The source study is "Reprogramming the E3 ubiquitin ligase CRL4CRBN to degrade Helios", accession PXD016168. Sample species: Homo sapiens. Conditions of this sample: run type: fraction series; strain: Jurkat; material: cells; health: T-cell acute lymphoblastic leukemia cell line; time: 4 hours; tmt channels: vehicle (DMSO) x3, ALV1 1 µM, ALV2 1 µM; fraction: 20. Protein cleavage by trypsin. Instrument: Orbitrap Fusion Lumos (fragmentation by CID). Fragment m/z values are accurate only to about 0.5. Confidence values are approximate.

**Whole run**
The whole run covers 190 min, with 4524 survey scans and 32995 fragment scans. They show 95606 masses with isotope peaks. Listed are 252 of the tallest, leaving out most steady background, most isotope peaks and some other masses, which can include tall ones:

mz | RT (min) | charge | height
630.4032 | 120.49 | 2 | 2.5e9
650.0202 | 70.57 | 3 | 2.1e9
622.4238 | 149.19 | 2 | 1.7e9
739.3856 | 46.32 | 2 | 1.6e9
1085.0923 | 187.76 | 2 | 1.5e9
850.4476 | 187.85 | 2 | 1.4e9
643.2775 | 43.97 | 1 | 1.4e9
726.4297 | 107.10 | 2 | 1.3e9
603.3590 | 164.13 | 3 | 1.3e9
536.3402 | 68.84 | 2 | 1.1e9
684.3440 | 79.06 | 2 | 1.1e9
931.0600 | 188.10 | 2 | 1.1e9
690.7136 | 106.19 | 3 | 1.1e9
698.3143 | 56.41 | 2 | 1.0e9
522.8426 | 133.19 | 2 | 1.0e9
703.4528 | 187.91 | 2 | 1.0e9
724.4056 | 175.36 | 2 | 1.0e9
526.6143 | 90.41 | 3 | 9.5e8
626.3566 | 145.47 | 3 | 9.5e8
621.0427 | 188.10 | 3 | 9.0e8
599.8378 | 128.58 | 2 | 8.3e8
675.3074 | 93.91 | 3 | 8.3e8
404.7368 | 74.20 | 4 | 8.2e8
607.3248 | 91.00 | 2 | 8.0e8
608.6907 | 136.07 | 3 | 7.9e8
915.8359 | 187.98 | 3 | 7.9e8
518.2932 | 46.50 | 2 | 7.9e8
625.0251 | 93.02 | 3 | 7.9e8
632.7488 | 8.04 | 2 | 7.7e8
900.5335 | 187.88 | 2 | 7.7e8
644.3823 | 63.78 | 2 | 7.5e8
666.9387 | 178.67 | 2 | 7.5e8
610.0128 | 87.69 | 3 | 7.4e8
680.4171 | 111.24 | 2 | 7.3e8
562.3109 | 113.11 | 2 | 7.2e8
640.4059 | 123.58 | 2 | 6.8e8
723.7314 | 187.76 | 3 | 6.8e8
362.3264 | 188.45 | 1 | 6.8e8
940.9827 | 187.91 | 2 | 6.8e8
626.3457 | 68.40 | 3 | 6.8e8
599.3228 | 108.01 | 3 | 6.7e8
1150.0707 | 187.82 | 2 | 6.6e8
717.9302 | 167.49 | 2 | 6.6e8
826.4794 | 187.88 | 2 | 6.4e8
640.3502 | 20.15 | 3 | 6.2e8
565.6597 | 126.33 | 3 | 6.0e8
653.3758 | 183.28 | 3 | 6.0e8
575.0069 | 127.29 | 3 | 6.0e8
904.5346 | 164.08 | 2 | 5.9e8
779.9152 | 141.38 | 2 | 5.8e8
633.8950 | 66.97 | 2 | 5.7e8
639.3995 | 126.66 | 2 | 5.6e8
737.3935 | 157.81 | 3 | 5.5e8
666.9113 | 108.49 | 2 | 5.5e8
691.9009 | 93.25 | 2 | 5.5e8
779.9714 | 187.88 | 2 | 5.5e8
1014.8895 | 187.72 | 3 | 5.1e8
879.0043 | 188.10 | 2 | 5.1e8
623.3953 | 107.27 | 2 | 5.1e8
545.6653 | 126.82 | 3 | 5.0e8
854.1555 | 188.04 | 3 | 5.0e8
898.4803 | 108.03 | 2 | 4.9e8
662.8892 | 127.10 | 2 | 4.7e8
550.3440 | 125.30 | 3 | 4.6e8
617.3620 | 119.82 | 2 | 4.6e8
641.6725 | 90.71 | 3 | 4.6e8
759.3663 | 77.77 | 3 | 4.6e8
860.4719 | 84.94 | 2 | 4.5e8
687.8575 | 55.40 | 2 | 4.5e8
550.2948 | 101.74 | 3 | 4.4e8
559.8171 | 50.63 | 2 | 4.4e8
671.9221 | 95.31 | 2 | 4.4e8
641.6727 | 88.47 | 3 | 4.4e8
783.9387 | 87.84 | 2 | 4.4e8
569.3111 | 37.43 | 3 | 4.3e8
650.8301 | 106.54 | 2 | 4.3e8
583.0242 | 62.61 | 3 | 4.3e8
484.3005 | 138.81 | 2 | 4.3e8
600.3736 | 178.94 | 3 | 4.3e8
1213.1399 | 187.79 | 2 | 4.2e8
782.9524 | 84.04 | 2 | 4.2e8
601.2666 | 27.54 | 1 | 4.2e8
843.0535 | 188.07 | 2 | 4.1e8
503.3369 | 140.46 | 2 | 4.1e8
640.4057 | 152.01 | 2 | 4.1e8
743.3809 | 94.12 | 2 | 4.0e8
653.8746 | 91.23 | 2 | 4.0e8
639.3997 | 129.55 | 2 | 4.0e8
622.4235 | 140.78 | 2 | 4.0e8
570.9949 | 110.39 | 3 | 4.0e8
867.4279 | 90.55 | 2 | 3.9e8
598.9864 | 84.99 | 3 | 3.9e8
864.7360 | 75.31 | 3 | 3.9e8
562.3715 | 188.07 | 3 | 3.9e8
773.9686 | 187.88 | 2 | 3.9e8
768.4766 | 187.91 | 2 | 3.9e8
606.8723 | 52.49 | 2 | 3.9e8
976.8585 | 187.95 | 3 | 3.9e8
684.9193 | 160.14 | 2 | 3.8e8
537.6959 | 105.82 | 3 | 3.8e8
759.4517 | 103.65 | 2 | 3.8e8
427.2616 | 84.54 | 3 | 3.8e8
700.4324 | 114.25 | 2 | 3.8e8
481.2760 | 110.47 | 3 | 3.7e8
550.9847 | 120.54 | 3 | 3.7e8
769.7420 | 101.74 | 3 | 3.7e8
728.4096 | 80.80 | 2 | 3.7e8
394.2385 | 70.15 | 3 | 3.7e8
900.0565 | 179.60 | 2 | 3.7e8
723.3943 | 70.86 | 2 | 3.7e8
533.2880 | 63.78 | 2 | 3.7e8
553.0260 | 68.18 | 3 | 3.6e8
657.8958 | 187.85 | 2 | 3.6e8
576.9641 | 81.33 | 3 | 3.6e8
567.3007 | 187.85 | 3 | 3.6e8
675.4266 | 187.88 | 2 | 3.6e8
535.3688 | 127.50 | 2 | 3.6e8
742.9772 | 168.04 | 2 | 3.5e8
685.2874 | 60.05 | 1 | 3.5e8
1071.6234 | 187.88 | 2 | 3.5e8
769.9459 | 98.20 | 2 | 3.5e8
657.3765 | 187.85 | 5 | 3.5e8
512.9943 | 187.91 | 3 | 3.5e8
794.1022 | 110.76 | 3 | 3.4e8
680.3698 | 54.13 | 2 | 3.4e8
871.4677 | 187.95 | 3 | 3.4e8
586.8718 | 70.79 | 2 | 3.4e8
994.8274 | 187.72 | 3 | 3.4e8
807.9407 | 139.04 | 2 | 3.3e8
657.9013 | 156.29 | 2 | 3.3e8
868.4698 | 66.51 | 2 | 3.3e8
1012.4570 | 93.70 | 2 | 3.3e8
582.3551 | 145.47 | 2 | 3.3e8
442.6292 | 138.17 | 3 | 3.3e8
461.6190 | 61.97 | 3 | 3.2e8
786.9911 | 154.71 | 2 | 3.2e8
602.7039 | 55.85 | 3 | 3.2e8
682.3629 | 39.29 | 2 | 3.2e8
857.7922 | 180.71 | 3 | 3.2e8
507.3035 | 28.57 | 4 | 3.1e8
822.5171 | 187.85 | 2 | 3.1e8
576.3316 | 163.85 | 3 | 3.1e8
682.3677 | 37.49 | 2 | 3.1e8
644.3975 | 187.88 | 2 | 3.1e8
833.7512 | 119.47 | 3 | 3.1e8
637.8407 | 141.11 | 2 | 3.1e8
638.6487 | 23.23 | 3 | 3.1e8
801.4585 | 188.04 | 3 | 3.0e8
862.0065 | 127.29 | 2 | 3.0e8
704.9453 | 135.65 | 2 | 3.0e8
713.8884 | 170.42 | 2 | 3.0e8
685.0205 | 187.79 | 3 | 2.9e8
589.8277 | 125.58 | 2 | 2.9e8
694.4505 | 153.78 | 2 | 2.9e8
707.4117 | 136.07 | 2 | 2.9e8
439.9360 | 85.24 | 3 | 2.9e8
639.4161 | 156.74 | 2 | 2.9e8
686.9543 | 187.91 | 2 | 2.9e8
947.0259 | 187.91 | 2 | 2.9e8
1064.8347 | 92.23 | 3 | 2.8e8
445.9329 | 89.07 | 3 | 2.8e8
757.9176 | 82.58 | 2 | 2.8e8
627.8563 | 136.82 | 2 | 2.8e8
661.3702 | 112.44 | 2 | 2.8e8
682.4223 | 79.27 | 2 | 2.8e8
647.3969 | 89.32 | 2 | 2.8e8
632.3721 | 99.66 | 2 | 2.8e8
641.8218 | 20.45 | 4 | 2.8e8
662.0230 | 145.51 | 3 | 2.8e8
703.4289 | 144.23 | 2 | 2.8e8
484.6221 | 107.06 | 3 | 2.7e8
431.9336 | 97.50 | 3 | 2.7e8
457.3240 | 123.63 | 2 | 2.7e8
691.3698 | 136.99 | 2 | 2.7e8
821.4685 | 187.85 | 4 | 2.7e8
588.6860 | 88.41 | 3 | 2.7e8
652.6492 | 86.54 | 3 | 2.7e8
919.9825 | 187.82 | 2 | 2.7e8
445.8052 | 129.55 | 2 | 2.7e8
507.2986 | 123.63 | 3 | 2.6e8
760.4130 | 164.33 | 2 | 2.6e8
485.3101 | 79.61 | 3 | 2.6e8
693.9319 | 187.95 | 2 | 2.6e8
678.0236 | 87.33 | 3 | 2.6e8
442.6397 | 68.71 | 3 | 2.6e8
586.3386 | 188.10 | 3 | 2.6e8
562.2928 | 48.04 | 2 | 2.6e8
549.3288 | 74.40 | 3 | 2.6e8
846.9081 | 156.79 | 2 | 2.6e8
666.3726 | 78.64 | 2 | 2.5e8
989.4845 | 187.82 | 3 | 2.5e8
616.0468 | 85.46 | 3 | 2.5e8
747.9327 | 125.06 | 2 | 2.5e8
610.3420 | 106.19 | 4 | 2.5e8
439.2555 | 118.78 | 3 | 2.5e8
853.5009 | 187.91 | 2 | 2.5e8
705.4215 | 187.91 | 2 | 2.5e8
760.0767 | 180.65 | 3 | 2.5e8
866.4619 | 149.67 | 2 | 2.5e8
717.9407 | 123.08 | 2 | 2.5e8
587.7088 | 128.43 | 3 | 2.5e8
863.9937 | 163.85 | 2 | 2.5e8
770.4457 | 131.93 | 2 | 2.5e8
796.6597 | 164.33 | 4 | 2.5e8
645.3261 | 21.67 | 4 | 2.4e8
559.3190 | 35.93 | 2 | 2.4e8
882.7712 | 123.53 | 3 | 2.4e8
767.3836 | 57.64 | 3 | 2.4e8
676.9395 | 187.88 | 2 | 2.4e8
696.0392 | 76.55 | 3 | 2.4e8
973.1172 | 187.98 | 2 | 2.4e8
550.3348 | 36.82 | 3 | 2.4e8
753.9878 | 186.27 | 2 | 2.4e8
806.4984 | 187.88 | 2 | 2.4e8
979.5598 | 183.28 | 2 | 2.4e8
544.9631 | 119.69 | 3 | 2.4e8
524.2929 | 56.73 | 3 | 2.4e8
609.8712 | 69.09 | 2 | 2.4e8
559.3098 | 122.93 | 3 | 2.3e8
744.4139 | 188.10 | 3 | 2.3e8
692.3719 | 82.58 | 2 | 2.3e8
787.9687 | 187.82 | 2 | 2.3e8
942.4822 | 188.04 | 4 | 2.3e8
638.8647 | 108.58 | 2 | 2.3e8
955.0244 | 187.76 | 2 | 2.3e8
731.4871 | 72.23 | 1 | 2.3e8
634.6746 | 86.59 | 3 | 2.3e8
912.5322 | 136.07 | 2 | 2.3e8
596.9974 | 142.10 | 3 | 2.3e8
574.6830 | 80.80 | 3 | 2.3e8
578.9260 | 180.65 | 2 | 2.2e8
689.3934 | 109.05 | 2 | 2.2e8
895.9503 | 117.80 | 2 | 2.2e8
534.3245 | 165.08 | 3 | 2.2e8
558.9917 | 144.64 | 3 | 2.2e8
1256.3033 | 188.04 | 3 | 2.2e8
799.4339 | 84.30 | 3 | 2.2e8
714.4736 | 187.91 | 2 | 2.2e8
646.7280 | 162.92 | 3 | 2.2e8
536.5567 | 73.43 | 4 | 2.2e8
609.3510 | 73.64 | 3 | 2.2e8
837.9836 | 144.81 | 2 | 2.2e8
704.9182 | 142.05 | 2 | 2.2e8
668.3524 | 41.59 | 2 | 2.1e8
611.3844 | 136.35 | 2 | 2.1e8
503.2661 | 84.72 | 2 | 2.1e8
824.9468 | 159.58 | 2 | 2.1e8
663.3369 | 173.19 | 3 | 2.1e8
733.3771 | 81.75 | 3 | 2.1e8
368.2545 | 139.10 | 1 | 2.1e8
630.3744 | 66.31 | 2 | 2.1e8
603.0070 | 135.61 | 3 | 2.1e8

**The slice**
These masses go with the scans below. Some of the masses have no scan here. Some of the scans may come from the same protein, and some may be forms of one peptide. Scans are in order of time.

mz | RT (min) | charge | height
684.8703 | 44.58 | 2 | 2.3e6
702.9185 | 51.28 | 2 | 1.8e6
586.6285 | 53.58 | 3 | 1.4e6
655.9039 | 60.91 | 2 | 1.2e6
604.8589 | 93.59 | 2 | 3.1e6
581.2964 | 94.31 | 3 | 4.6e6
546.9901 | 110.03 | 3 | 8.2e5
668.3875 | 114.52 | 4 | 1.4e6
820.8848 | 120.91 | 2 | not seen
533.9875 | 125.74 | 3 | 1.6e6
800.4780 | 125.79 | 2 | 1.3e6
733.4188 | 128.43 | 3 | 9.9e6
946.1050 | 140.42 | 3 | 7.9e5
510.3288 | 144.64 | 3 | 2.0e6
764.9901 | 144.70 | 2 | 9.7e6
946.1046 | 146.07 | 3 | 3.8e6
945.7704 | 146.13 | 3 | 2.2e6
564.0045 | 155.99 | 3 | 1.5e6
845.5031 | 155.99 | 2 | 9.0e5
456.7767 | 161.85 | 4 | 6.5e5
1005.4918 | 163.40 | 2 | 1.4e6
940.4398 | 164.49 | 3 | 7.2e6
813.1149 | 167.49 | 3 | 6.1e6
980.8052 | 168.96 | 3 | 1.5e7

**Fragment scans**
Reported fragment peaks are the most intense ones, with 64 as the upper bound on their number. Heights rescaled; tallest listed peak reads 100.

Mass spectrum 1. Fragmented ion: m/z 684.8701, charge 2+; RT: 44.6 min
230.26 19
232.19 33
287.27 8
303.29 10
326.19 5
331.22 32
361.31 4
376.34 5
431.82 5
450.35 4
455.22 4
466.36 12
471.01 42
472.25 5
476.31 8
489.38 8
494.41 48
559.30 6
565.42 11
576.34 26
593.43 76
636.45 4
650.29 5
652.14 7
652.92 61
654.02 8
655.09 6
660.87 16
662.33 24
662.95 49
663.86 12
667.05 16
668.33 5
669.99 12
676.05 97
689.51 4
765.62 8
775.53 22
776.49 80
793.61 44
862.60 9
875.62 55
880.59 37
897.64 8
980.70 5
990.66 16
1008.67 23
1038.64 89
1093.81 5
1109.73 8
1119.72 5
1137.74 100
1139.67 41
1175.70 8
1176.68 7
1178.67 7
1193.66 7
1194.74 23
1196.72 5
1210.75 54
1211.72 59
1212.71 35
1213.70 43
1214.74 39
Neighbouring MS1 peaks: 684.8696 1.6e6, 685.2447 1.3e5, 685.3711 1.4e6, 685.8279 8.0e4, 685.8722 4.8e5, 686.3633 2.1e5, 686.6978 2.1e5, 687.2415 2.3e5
Labelled peaks: y2 = 232.19 | a1 = 303.29 | b1 = 331.22 | y3 = 361.31 | a2 = 466.36 | b2-H2O = 476.31 | y4 = 489.38 | b2 = 494.41 | y5-NH3 = 559.30 | a3 = 565.42 | y5 = 576.34 | b3 = 593.43 | b4-H2O = 662.33 | prec-H2O 2+ = 676.05 | y6 = 689.51 | a5 = 765.62 | b5-H2O = 775.53 | y7 = 776.49 | b5 = 793.61 | b6-H2O = 862.60 | y8 = 875.62 | b6 = 880.59 | a7 = 980.70 | b7-H2O = 990.66 | b7 = 1008.67 | y9 = 1038.64 | a8 = 1109.73 | b8-H2O = 1119.72 | b8 = 1137.74 | b9 = 1194.74
Suggested sequence: (+229.16)-TYVSLSQEGR
Reliability: high, 99%
Source protein: Cytosolic acyl coenzyme A thioester hydrolase (ACOT7, O00154)

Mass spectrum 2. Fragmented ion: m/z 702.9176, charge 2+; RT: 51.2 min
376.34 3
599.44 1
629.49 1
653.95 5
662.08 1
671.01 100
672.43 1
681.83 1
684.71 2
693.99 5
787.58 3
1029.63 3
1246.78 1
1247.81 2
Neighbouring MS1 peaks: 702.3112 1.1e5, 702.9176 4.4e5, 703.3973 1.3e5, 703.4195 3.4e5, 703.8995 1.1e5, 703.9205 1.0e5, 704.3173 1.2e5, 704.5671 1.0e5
Labelled peaks: y1 = 376.34 | b4 = 599.44 | prec-H2O 2+ = 693.99 | b8 = 1029.63
Suggested sequence: (+229.16)-PSGQIM(+15.99)AVK(+229.16)
Reliability: low, 60%
Source protein: Dual specificity mitogen-activated protein kinase kinase 4 (MAP2K4, P45985) (or a close relative), if the peptide is right

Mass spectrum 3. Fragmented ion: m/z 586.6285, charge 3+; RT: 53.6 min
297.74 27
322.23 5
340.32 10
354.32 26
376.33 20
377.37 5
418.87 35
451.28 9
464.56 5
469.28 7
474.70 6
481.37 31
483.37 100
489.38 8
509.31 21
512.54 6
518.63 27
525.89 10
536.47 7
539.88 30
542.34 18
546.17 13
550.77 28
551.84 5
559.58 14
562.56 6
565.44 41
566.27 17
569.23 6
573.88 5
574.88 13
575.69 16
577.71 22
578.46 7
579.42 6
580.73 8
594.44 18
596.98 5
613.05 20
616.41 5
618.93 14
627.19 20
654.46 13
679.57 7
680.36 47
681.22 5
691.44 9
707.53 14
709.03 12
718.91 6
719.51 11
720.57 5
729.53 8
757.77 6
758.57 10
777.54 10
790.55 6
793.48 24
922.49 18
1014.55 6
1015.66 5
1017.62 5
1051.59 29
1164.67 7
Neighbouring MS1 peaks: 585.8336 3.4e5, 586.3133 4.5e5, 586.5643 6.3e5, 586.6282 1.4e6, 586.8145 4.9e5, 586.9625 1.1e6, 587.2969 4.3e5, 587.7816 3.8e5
Labelled peaks: b3 2+ = 297.74 | y2 = 322.23 | b4 2+ = 354.32 | b5 2+ = 418.87 | y3 = 451.28 | b2 = 481.37 | b6 2+ = 483.37 | b7 2+ = 539.88 | y4 = 566.27 | y9-H2O 2+ = 573.88 | prec-H2O 3+ = 580.73 | b3 = 594.44 | b8 2+ = 596.98 | b9 2+ = 654.46 | a4 = 679.57 | y5 = 680.36 | y5 isotope = 681.22 | b4 = 707.53 | b10 2+ = 718.91 | y6 = 793.48 | y7 = 922.49 | y8 = 1051.59 | y9 = 1164.67
Suggested sequence: (+229.16)-NHLIEEINDEM(+15.99)R
Reliability: high, 99%
Source protein: Protein mono-ADP-ribosyltransferase PARP14 (PARP14, Q460N5)

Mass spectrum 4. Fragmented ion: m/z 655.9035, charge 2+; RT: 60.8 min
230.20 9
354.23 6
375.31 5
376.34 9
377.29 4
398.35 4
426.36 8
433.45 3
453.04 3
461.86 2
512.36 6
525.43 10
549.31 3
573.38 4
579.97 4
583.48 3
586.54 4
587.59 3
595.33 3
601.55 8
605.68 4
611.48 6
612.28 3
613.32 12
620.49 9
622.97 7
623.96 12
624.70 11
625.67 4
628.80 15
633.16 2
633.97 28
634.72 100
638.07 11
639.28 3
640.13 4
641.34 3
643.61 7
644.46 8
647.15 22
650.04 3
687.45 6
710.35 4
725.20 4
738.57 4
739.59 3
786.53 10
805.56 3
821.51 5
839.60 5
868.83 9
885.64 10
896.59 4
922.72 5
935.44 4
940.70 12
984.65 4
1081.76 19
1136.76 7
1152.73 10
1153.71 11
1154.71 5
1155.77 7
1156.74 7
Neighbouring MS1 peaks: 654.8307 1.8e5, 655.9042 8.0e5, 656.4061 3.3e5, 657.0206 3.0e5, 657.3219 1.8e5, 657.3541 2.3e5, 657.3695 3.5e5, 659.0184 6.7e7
Labelled peaks: y3-NH3 = 354.23 | a2 = 398.35 | b2 = 426.36 | b3 = 525.43 | y5 = 573.38 | prec-H2O 2+ = 647.15 | y6 = 687.45 | b5 = 738.57 | y7 = 786.53 | b6-H2O = 821.51 | b6 = 839.60 | y8 = 885.64 | b7-H2O = 922.72 | b7 = 940.70 | y9 = 984.65 | b9 = 1136.76
Suggested sequence: (+229.16)-PVVVNTTPVR
Reliability: high, 99%
Source protein: Protein lin-54 homolog (LIN54, Q6MZP7)

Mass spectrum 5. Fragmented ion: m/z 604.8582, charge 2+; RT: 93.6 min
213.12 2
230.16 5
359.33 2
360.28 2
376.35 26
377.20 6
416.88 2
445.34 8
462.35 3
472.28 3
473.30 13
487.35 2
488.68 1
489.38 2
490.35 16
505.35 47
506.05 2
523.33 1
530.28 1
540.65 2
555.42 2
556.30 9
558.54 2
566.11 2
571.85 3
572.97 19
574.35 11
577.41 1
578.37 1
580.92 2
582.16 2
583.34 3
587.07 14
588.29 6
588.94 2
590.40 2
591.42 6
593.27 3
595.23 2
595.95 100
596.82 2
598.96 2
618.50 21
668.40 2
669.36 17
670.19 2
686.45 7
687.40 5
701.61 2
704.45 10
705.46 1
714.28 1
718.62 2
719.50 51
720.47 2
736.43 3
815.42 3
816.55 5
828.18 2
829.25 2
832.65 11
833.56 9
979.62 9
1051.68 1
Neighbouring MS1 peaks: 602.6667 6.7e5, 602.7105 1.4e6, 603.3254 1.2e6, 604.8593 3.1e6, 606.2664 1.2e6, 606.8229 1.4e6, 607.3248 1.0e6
Labelled peaks: b2 = 230.16 | y1 = 376.35 | b3 = 377.20 | y5 2+ = 416.88 | a4 = 462.35 | b4-H2O = 472.28 | b4-NH3 = 473.30 | b4 = 490.35 | y2 = 505.35 | b5-NH3 = 574.35 | b5 = 591.42 | prec-H2O 2+ = 595.95 | y3 = 618.50 | b6-H2O = 686.45 | y4-H2O = 701.61 | b6 = 704.45 | b6 isotope = 705.46 | y4 = 719.50 | y4 isotope = 720.47 | b7-H2O = 815.42 | b7-NH3 = 816.55 | y5 = 832.65 | y6 = 979.62
Suggested sequence: QTFITLEK(+229.16)
Reliability: high, 99%
Source protein: Telomere-associated protein RIF1 (RIF1, Q5UIP0)

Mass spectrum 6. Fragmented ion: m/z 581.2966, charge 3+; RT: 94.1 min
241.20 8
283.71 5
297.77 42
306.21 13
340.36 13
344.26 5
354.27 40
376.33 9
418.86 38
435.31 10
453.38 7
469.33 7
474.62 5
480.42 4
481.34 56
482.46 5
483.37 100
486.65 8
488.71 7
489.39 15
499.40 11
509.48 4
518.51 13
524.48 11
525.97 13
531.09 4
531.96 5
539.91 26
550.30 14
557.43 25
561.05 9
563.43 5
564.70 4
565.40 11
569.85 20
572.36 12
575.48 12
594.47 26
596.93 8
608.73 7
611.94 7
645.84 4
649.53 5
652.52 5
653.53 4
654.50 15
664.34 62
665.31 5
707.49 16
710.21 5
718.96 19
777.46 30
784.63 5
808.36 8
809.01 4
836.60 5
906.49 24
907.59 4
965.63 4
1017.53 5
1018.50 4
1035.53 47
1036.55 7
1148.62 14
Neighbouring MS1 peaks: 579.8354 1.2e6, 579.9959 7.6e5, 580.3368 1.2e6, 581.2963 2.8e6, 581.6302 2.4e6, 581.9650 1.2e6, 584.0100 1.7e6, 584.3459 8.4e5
Against scan 3, the neutral mass is about 16.00 Da lighter. Shared peaks include scan 3's b4, b4 2+, b5 2+, b6 2+, b7 2+, b8 2+, b9 2+ and b10 2+. Moved by the same mass: that scan's y2 to 306.21, y3 to 435.31, y4 to 550.30, y5 to 664.34, y6 to 777.46.
Labelled peaks: b2 2+ = 241.20 | b3 2+ = 297.77 | y2 = 306.21 | b1 = 344.26 | b4 2+ = 354.27 | b5 2+ = 418.86 | y3 = 435.31 | a2 = 453.38 | b2 = 481.34 | b2 isotope = 482.46 | b6 2+ = 483.37 | y8 2+ = 518.51 | b7 2+ = 539.91 | y4 = 550.30 | b3 = 594.47 | b8 2+ = 596.93 | b9 2+ = 654.50 | y5 = 664.34 | y5 isotope = 665.31 | b4 = 707.49 | b10 2+ = 718.96 | y6 = 777.46 | b11 2+ = 784.63 | b5 = 836.60 | y7 = 906.49 | y7 isotope = 907.59 | b6 = 965.63 | y8-H2O = 1017.53 | y8 = 1035.53 | y8 isotope = 1036.55 | y9 = 1148.62
Suggested sequence: (+229.16)-NHLIEEINDEMR
Reliability: high, 99%
Source protein: Protein mono-ADP-ribosyltransferase PARP14 (PARP14, Q460N5)

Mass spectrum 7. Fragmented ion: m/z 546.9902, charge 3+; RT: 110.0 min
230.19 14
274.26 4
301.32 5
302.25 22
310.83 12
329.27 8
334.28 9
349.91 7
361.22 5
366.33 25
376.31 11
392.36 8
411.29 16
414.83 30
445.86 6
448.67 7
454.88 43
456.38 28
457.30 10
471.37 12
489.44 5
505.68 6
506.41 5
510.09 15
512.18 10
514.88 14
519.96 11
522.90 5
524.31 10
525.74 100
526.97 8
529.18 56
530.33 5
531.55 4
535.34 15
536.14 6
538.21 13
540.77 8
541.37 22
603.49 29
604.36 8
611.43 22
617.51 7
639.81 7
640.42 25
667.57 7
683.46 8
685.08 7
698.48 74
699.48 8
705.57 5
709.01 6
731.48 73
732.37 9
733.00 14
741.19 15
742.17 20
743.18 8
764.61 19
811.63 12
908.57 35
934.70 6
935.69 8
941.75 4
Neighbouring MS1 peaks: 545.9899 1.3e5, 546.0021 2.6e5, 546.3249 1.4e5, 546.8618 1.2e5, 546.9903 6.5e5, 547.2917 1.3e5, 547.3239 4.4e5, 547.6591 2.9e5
Labelled peaks: y2 = 274.26 | y6 2+ = 349.91 | y3 = 411.29 | y8-H2O 2+ = 445.86 | y8 2+ = 454.88 | b2 = 456.38 | b2 isotope = 457.30 | b6 2+ = 471.37 | b7 2+ = 514.88 | y4 = 524.31 | prec-H2O 3+ = 541.37 | b3 = 603.49 | b3 isotope = 604.36 | y5 = 611.43 | b10 2+ = 683.46 | y6 = 698.48 | y6 isotope = 699.48 | b4 = 731.48 | b4 isotope = 732.37 | b11 2+ = 733.00 | y8 = 908.57 | b6 = 941.75
Suggested sequence: (+229.16)-LLM(+15.99)QPLSSIHVR
Reliability: high, 99%
Source protein: Telomere-associated protein RIF1 (RIF1, Q5UIP0)

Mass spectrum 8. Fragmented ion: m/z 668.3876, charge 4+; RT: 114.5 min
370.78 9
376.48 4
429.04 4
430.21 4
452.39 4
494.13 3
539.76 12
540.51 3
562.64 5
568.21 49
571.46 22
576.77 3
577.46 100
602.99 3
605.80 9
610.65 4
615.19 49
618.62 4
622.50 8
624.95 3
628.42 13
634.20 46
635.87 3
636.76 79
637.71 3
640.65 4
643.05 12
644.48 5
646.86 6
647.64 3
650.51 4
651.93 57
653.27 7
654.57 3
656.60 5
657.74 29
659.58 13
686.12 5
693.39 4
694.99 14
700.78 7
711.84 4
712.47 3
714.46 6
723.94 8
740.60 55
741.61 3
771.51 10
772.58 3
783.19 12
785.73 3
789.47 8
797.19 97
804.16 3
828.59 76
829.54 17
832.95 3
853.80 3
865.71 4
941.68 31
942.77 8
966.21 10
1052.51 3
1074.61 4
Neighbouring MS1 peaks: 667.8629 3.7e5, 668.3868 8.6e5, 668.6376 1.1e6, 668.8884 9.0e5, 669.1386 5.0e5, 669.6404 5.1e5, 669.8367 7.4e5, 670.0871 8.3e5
Labelled peaks: b4 2+ = 370.78 | y10 2+ = 539.76 | y5 = 571.46 | b14 3+ = 577.46 | b15 3+ = 615.19 | y12 2+ = 624.95 | b16 3+ = 634.20 | b12 2+ or b4 = 740.60 | y7 = 771.51 | y7 isotope = 772.58 | b13 2+ = 797.19 | y16 2+ = 804.16 | y8 = 828.59 | y8 isotope = 829.54 | b14 2+ = 865.71 | y9 = 941.68 | y9 isotope = 942.77 | y19 2+ = 966.21
Suggested sequence: (+229.16)-QRPEPQVTGTVGLHLGVTPSVIR
Reliability: fairly high, 90%
Source protein: Tripeptidyl-peptidase 1 (TPP1, O14773)

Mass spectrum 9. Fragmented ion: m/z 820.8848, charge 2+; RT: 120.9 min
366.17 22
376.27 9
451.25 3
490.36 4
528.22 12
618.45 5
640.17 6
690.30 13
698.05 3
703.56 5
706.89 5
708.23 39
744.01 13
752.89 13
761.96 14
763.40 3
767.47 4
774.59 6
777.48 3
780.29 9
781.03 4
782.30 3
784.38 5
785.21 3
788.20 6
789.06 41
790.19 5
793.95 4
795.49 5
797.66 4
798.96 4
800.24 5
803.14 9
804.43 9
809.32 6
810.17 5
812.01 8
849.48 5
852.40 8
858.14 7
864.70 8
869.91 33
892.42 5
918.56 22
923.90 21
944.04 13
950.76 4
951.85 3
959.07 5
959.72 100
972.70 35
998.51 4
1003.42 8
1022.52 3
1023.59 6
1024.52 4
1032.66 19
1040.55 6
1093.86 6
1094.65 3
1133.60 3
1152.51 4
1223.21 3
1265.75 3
Labelled peaks: none
Suggested sequence: not identified

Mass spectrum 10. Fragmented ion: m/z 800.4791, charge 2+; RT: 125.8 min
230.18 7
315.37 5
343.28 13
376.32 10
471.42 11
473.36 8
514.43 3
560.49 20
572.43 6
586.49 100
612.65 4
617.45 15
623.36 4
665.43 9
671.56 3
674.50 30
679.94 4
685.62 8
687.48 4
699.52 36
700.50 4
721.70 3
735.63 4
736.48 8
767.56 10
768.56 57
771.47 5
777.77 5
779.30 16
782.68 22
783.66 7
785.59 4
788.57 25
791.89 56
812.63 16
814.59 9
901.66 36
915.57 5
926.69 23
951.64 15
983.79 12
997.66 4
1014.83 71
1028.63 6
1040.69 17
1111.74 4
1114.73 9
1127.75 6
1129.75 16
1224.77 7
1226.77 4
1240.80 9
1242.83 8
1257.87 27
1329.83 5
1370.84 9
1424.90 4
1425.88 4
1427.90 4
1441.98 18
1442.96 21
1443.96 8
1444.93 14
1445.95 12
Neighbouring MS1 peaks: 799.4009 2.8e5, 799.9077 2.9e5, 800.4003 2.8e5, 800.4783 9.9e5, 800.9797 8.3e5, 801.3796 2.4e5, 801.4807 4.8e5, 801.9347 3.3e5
Labelled peaks: a1 = 315.37 | b1 = 343.28 | y1 = 376.32 | b2 = 471.42 | y3 = 560.49 | b3 = 586.49 | y4 = 617.45 | a4 = 671.56 | y5 = 674.50 | b4 = 699.52 | b4 isotope = 700.50 | y6-NH3 = 771.47 | y6 = 788.57 | prec-H2O 2+ = 791.89 | b5 = 812.63 | y7 = 901.66 | b6 = 926.69 | b7 = 983.79 | y8-NH3 = 997.66 | y8 = 1014.83 | b8 = 1040.69 | y9-H2O = 1111.74 | y9 = 1129.75 | b10 = 1224.77 | y10-NH3 = 1240.80 | y10 = 1257.87
Suggested sequence: (+229.16)-IQDILNGGPSK(+229.16)
Reliability: high, 99%
Source protein: Uridine-cytidine kinase 2 (UCK2, Q9BZX2)

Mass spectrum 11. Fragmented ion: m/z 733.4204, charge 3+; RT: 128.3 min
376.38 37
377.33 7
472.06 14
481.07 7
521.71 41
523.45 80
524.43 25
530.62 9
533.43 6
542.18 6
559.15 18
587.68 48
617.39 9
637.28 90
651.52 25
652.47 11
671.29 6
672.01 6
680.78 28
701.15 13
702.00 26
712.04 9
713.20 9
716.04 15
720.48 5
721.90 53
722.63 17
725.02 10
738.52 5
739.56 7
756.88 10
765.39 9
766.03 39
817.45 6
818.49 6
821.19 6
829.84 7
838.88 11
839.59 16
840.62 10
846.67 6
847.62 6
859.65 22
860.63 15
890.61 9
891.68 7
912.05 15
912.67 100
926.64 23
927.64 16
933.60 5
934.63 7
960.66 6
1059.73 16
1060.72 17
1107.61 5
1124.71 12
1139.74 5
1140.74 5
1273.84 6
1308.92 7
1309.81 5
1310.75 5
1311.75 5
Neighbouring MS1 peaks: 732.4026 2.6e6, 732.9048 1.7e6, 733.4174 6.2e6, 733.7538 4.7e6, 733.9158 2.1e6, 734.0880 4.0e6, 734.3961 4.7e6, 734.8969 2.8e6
Labelled peaks: y1 = 376.38 | y1 isotope = 377.33 | b8-H2O 2+ = 521.71 | y2 = 523.45 | y2 isotope = 524.43 | b8 2+ = 530.62 | y8 2+ = 542.18 | b9 2+ = 559.15 | b10 2+ = 587.68 | b11 2+ = 637.28 | y3 = 651.52 | y3 isotope = 652.47 | b12 2+ = 680.78 | y4-H2O = 720.48 | b13-H2O 2+ = 721.90 | y4 = 738.52 | b15 2+ = 838.88 | y5 = 839.59 | y5 isotope = 840.62 | b6 = 859.65 | b6 isotope = 860.63 | b16 2+ = 912.05 | y6 = 926.64 | y6 isotope = 927.64 | b7 = 960.66 | b8 = 1059.73 | y9 = 1139.74
Suggested sequence: (+229.16)-STVQTITVGGVSTSQFK(+229.16)
Reliability: high, 99%
Source protein: Protein lin-54 homolog (LIN54, Q6MZP7)

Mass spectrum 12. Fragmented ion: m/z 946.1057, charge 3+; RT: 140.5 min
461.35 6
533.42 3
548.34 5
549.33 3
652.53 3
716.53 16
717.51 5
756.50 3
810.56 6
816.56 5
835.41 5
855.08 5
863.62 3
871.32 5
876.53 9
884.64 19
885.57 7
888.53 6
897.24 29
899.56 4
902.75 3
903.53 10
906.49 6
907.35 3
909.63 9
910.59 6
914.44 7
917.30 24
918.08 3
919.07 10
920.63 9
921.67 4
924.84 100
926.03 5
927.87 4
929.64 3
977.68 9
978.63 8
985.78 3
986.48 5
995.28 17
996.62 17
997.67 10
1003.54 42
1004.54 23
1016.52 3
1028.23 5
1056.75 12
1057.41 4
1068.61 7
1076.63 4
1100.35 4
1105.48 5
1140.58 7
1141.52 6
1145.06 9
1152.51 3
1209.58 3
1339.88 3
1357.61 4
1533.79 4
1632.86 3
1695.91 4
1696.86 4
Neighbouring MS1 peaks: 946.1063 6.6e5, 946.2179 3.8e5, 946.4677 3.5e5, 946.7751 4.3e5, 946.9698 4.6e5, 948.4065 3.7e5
Labelled peaks: b3 = 533.42 | y4 = 548.34 | y11 2+ = 652.53 | b5 = 810.56 | y8-H2O = 888.53 | y8 = 906.49 | y8 isotope = 907.35 | b6 = 909.63 | b6 isotope = 910.59 | b13 2+ = 917.30 | y15 2+ = 920.63 | y9-NH3 = 986.48 | b7 = 996.62 | b7 isotope = 997.67 | y9 = 1003.54 | y9 isotope = 1004.54 | b8-NH3 = 1076.63 | y10 = 1140.58 | y10 isotope = 1141.52 | b12 = 1695.91 | b12 isotope = 1696.86
Suggested sequence: (+229.16)-GFVYNVSPYM(+15.99)EYHPGGEDELMR via the M+1 peak
Reliability: fairly high, 90%
Source protein: Cytochrome b5 reductase 4 (CYB5R4, Q7L1T6)

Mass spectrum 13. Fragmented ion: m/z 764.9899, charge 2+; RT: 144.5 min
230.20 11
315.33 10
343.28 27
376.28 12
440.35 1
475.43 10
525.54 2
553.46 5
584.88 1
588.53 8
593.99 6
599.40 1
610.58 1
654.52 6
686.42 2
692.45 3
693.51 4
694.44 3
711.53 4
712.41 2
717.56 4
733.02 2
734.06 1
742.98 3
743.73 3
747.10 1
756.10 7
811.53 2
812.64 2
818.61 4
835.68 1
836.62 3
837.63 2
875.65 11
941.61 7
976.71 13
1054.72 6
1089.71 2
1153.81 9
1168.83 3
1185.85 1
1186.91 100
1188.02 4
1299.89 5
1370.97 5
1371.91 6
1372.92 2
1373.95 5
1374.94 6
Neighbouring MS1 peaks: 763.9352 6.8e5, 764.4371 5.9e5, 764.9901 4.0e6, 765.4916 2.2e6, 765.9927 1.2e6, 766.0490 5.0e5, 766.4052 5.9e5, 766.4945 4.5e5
Labelled peaks: a1 = 315.33 | b1 = 343.28 | y1 = 376.28 | b2 = 440.35 | y2 = 475.43 | b3 = 553.46 | y3 = 588.53 | y9 2+ = 593.99 | b4 = 654.52 | b5-H2O = 693.51 | b5 = 711.53 | b5 isotope = 712.41 | y4 = 717.56 | prec-H2O 2+ = 756.10 | y5 = 818.61 | y6 = 875.65 | b7 = 941.61 | y7 = 976.71 | b8 = 1054.72 | b9 = 1153.81 | y9-H2O = 1168.83 | y9 = 1186.91 | y9 isotope = 1188.02
Suggested sequence: (+229.16)-LPITGTEIVK(+229.16)
Reliability: high, 99%
Source protein: Cytochrome b5 reductase 4 (CYB5R4, Q7L1T6)

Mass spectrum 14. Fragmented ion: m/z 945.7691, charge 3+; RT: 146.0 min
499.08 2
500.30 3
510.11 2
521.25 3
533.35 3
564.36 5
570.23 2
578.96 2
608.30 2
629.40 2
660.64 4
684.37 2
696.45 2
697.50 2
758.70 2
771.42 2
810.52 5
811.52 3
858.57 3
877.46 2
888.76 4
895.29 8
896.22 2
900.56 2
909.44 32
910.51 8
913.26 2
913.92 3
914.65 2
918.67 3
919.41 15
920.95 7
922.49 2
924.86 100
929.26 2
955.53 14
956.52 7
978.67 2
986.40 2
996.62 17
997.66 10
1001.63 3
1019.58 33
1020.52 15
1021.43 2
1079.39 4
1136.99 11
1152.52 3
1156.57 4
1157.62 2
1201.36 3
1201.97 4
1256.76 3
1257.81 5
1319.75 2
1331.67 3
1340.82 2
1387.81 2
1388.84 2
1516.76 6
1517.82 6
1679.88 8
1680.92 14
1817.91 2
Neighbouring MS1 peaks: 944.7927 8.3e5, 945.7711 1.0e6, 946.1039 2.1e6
Labelled peaks: b3 = 533.35 | y4 = 564.36 | y11 2+ = 660.64 | b4 = 696.45 | b5 = 810.52 | b5 isotope = 811.52 | y8 = 922.49 | b7 = 996.62 | b7 isotope = 997.66 | y9 = 1019.58 | y9 isotope = 1020.52 | b18 2+ = 1136.99 | y10 = 1156.57 | y10 isotope = 1157.62 | b9 = 1256.76 | b20 2+ = 1257.81 | b10 = 1387.81 | b11 = 1516.76 | b11 isotope = 1517.82 | b12 = 1679.88
Suggested sequence: (+229.16)-GFVYNVSPYMEYHPGGEDELM(+15.99)R
Reliability: high, 99%
Source protein: Cytochrome b5 reductase 4 (CYB5R4, Q7L1T6)

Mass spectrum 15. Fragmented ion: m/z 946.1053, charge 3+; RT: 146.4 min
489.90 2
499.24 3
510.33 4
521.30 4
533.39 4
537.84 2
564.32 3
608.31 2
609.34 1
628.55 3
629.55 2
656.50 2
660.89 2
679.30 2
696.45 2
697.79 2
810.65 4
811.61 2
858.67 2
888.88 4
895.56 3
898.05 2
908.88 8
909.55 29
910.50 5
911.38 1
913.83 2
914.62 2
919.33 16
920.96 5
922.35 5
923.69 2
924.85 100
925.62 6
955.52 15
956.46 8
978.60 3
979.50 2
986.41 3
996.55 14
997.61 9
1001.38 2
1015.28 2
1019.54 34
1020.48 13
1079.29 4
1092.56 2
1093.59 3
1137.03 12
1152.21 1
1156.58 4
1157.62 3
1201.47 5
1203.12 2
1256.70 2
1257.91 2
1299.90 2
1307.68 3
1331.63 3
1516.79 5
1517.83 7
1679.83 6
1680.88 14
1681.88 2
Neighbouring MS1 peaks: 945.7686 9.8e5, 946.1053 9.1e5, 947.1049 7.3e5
Labelled peaks: y9 2+ = 510.33 | b3 = 533.39 | y4 = 564.32 | b4 = 696.45 | b13 2+ = 908.88 | b6 = 909.55 | b6 isotope = 910.50 | y8 = 922.35 | b7-H2O = 978.60 | b7 = 996.55 | b7 isotope = 997.61 | y9 = 1019.54 | y9 isotope = 1020.48 | b17 2+ = 1079.29 | b8 = 1093.59 | y10 = 1156.58 | y10 isotope = 1157.62 | b9 = 1256.70 | b20 2+ = 1257.91 | b11 = 1516.79 | b12 = 1679.83
Suggested sequence: (+229.16)-GFVYNVSPYMEYHPGGEDELM(+15.99)R via the M+1 peak
Reliability: high, 99%
Source protein: Cytochrome b5 reductase 4 (CYB5R4, Q7L1T6)

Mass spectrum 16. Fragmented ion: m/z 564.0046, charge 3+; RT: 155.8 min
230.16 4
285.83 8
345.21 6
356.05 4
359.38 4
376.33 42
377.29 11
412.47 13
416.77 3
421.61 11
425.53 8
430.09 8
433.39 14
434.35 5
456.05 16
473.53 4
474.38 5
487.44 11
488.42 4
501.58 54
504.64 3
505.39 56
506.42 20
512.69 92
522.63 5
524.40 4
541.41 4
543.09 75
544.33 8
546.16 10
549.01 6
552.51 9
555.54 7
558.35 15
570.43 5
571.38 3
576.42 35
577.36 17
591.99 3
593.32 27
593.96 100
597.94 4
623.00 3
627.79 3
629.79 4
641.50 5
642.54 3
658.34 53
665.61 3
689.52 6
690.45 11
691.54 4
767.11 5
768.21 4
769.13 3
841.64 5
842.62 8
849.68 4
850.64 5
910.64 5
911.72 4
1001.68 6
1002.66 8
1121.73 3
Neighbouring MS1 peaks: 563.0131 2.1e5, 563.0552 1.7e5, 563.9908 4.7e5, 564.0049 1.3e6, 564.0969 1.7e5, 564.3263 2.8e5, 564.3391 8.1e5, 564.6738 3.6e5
Labelled peaks: y1 = 376.33 | y1 isotope = 377.29 | b6-H2O 2+ = 412.47 | b6 2+ = 421.61 | y5 2+ = 425.53 | y2-H2O = 487.44 | b7 2+ = 501.58 | y2 = 505.39 | y2 isotope = 506.42 | y3 = 576.42 | y3 isotope = 577.36 | b9 2+ = 593.32 | b4 = 641.50 | b10 2+ = 658.34 | y4 = 689.52 | b6 = 841.64 | y5 = 849.68 | b7 = 1001.68
Suggested sequence: (+229.16)-AVQLSLC(+57.02)LAEK(+229.16)
Reliability: high, 99%
Source protein: Protein mono-ADP-ribosyltransferase PARP14 (PARP14, Q460N5)

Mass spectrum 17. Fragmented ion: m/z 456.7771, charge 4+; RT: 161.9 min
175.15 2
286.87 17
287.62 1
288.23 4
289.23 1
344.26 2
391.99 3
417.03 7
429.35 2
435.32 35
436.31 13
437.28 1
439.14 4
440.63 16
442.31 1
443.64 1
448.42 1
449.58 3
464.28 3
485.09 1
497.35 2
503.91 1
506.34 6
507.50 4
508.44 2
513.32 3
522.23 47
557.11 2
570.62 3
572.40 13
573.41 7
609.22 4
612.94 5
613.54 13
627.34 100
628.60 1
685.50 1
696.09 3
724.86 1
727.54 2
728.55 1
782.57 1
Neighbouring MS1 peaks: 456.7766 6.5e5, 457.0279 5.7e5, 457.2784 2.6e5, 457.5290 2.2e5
Labelled peaks: y4 2+ = 286.87 | y2 = 288.23 | y6 2+ = 391.99 | b5 2+ = 417.03 | y3 = 435.32 | y3 isotope = 436.31 | y11 3+ = 440.63 | b2 = 506.34 | b7 2+ = 522.23 | b8 2+ = 570.62 | y4 = 572.40 | b9 2+ = 627.34
Suggested sequence: (+229.16)-FELGRPLPLHFLR
Reliability: high, 99%
Source protein: G2/mitotic-specific cyclin-B2 (CCNB2, O95067)

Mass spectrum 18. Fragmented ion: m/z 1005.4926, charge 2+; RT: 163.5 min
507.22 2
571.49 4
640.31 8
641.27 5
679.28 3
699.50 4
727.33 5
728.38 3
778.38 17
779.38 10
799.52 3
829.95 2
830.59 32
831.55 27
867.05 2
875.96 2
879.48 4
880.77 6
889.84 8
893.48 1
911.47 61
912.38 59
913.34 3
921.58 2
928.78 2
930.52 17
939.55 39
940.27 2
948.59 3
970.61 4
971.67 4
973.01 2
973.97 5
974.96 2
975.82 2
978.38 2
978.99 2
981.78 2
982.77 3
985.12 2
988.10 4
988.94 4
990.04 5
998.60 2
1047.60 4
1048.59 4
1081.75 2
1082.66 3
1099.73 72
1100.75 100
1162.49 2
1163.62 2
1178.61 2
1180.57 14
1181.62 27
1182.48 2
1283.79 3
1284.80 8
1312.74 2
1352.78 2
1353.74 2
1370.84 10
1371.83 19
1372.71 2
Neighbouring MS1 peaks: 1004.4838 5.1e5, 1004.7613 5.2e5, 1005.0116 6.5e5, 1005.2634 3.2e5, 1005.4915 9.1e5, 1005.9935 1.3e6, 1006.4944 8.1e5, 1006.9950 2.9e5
Labelled peaks: b3 = 571.49 | y5 = 640.31 | b4 = 699.50 | y6 = 727.33 | y6 isotope = 728.38 | b5 = 830.59 | y8-H2O = 893.48 | y8 = 911.47 | a7 = 970.61 | b7 = 998.60 | b8-NH3 = 1082.66 | b8 = 1099.73 | y11 = 1180.57 | b10 = 1283.79 | b11-H2O = 1352.78 | b11-NH3 = 1353.74 | b11 = 1370.84
Suggested sequence: (+229.16)-ILDQMPATPSSPM(+15.99)YVD
Reliability: fairly high, 90%
Source protein: Dual specificity mitogen-activated protein kinase kinase 4 (MAP2K4, P45985)

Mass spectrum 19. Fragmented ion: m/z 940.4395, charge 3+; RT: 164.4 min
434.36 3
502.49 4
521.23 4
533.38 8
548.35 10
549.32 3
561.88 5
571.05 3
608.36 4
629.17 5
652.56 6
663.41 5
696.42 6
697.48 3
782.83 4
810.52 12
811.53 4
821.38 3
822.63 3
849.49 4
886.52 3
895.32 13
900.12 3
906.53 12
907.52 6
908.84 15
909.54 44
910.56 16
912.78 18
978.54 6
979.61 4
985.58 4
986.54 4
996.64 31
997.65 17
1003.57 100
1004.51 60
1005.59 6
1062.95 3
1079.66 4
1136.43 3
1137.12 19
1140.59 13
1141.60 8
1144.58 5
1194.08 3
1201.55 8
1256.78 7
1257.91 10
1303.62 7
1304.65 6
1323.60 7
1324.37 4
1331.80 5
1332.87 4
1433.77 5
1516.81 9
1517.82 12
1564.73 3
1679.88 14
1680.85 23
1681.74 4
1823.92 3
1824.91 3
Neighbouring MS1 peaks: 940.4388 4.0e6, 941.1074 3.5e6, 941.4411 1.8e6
Relative to scan 14, this peptide measures about 15.99 Da lighter. Recurring here: that scan's b3, b4, b5, b7, b9, b11, b12 and b20 2+. Moved by the same mass, divided by the ion's charge: scan 14's y4 to 548.35, y8 to 906.53, y9 to 1003.57, y10 to 1140.59, y11 2+ to 652.56.
Labelled peaks: b2 = 434.36 | y9 2+ = 502.49 | b3 = 533.38 | y4 = 548.35 | y4 isotope = 549.32 | y11 2+ = 652.56 | y5 = 663.41 | b4 = 696.42 | b4 isotope = 697.48 | b5 = 810.52 | b5 isotope = 811.53 | y7 = 849.49 | b13-H2O 2+ = 900.12 | y8 = 906.53 | y8 isotope = 907.52 | b13 2+ = 908.84 | b6 = 909.54 | b6 isotope = 910.56 | y15 2+ = 912.78 | b7-H2O = 978.54 | y9-H2O = 985.58 | b7 = 996.64 | b7 isotope = 997.65 | y9 = 1003.57 | y9 isotope = 1004.51 | y10 = 1140.59 | y10 isotope = 1141.60 | b9 = 1256.78 | b20 2+ = 1257.91 | y11 = 1303.62 | y11 isotope = 1304.65 | b11 = 1516.81 | b12 = 1679.88 | y15 = 1823.92 | y15 isotope = 1824.91
Suggested sequence: (+229.16)-GFVYNVSPYMEYHPGGEDELMR
Reliability: high, 99%
Source protein: Cytochrome b5 reductase 4 (CYB5R4, Q7L1T6)

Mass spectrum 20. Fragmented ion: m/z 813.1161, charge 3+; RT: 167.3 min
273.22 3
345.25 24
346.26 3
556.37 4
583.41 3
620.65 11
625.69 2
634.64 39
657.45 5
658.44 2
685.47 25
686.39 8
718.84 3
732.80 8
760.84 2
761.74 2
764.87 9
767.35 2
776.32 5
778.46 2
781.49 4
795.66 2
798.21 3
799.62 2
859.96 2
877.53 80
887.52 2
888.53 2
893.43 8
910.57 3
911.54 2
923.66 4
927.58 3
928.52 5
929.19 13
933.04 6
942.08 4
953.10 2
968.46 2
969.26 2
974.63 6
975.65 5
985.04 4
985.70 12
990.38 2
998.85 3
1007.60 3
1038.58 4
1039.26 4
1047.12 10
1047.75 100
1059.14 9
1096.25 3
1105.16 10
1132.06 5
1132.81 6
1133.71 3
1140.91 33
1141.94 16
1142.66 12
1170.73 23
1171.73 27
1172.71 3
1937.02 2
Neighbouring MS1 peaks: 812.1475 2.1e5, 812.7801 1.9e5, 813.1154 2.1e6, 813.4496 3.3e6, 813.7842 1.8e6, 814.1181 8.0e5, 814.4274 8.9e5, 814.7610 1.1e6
Labelled peaks: b1 = 345.25 | b3 = 556.37 | b7 2+ = 634.64 | a4 = 657.45 | b4 = 685.47 | b4 isotope = 686.39 | b9 2+ = 732.80 | y11 2+ = 764.87 | b10 2+ = 776.32 | y7 = 887.52 | b6 = 910.57 | b6 isotope = 911.54 | b13 2+ = 928.52 | y8 = 974.63 | b14 2+ = 985.04 | y15 2+ = 998.85 | y16 2+ = 1047.12 | b16 2+ = 1132.06 | y10 = 1170.73
Suggested sequence: (+229.16)-DPNEPQK(+229.16)PVSAYALFFR
Reliability: high, 99%
Source protein: Thymocyte selection-associated high mobility group box protein TOX (TOX, O94900) (or a close relative)

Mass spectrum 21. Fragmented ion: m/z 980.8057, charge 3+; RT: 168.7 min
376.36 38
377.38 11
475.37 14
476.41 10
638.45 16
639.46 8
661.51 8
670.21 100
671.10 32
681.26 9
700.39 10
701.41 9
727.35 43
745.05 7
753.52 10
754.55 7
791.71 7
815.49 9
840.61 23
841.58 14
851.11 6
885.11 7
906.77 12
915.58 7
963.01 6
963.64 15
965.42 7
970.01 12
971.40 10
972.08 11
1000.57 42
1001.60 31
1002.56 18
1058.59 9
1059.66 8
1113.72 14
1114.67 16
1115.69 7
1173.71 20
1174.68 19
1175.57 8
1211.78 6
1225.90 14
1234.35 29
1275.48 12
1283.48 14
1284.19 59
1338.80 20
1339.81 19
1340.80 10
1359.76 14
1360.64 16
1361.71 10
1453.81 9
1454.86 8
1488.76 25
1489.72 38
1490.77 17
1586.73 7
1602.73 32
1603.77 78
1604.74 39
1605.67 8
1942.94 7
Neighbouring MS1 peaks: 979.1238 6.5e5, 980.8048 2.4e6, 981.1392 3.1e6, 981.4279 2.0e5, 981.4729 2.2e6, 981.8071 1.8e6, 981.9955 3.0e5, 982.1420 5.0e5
Labelled peaks: y1 = 376.36 | y1 isotope = 377.38 | y2 = 475.37 | y3 = 638.45 | y3 isotope = 639.46 | y9 2+ = 670.21 | b4 = 700.39 | y10 2+ = 727.35 | b10 2+ = 745.05 | y4 = 753.52 | y11 2+ = 791.71 | b5 = 815.49 | y5 = 840.61 | y5 isotope = 841.58 | b14 2+ = 971.40 | y6 = 1000.57 | y6 isotope = 1001.60 | b7 = 1058.59 | y7 = 1113.72 | b8 = 1173.71 | b19 2+ = 1283.48 | y9 = 1338.80 | y9 isotope = 1339.81 | b9 = 1359.76 | b10 = 1488.76 | b11 = 1602.73
Suggested sequence: (+229.16)-IEDIDNEDWENPQLC(+57.02)SDYVK(+229.16)
Reliability: high, 99%
Source protein: G2/mitotic-specific cyclin-B2 (CCNB2, O95067)

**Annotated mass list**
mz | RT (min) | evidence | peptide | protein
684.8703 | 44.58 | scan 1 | (+229.16)-TYVSLSQEGR | ACOT7
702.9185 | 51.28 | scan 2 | (+229.16)-PSGQIM(+15.99)AVK(+229.16) (uncertain) | MAP2K4 (or a close relative), if the peptide is right
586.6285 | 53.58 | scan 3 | (+229.16)-NHLIEEINDEM(+15.99)R | PARP14
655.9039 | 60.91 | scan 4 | (+229.16)-PVVVNTTPVR | LIN54
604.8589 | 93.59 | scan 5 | QTFITLEK(+229.16) | RIF1
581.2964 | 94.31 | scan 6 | (+229.16)-NHLIEEINDEMR | PARP14
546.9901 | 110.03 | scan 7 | (+229.16)-LLM(+15.99)QPLSSIHVR | RIF1
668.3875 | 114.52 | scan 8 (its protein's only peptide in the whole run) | (+229.16)-QRPEPQVTGTVGLHLGVTPSVIR | TPP1 (rests on one peptide)
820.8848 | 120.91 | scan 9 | unknown | -
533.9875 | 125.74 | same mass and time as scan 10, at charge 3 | (+229.16)-IQDILNGGPSK(+229.16) | UCK2
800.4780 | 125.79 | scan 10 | (+229.16)-IQDILNGGPSK(+229.16) | UCK2
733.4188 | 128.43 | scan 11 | (+229.16)-STVQTITVGGVSTSQFK(+229.16) | LIN54
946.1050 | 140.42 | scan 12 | (+229.16)-GFVYNVSPYM(+15.99)EYHPGGEDELMR via the M+1 peak | CYB5R4
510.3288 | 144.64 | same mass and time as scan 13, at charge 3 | (+229.16)-LPITGTEIVK(+229.16) | CYB5R4
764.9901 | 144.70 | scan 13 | (+229.16)-LPITGTEIVK(+229.16) | CYB5R4
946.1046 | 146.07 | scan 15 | (+229.16)-GFVYNVSPYMEYHPGGEDELM(+15.99)R via the M+1 peak | CYB5R4
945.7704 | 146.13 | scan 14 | (+229.16)-GFVYNVSPYMEYHPGGEDELM(+15.99)R | CYB5R4
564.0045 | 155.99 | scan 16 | (+229.16)-AVQLSLC(+57.02)LAEK(+229.16) | PARP14
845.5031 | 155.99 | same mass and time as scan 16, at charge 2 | (+229.16)-AVQLSLC(+57.02)LAEK(+229.16) | PARP14
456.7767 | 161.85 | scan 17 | (+229.16)-FELGRPLPLHFLR | CCNB2
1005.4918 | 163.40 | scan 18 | (+229.16)-ILDQMPATPSSPM(+15.99)YVD | MAP2K4
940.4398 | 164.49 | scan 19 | (+229.16)-GFVYNVSPYMEYHPGGEDELMR | CYB5R4
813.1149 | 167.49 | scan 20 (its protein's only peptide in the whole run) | (+229.16)-DPNEPQK(+229.16)PVSAYALFFR | TOX (or a close relative) (rests on one peptide)
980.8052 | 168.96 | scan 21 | (+229.16)-IEDIDNEDWENPQLC(+57.02)SDYVK(+229.16) | CCNB2

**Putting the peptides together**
- Scans 3, 6 and 16: 2 peptides of Protein mono-ADP-ribosyltransferase PARP14 (PARP14, Q460N5). These scans cover residues 338-349 and 900-910 of its 1801 residues.
- Scans 4 and 11: 2 peptides of Protein lin-54 homolog (LIN54, Q6MZP7). These scans cover residues 321-337 and 392-401 of its 749 residues.
- Scans 5 and 7: 2 peptides of Telomere-associated protein RIF1 (RIF1, Q5UIP0). These scans cover residues 319-330 and 1219-1226 of its 2472 residues.
- Scans 12, 13, 14, 15 and 19: 2 peptides of Cytochrome b5 reductase 4 (CYB5R4, Q7L1T6). These scans cover residues 77-98 and 315-324 of its 521 residues.
- Scans 17 and 21: 2 peptides of G2/mitotic-specific cyclin-B2 (CCNB2, O95067). These scans cover residues 117-136 and 259-271 of its 398 residues.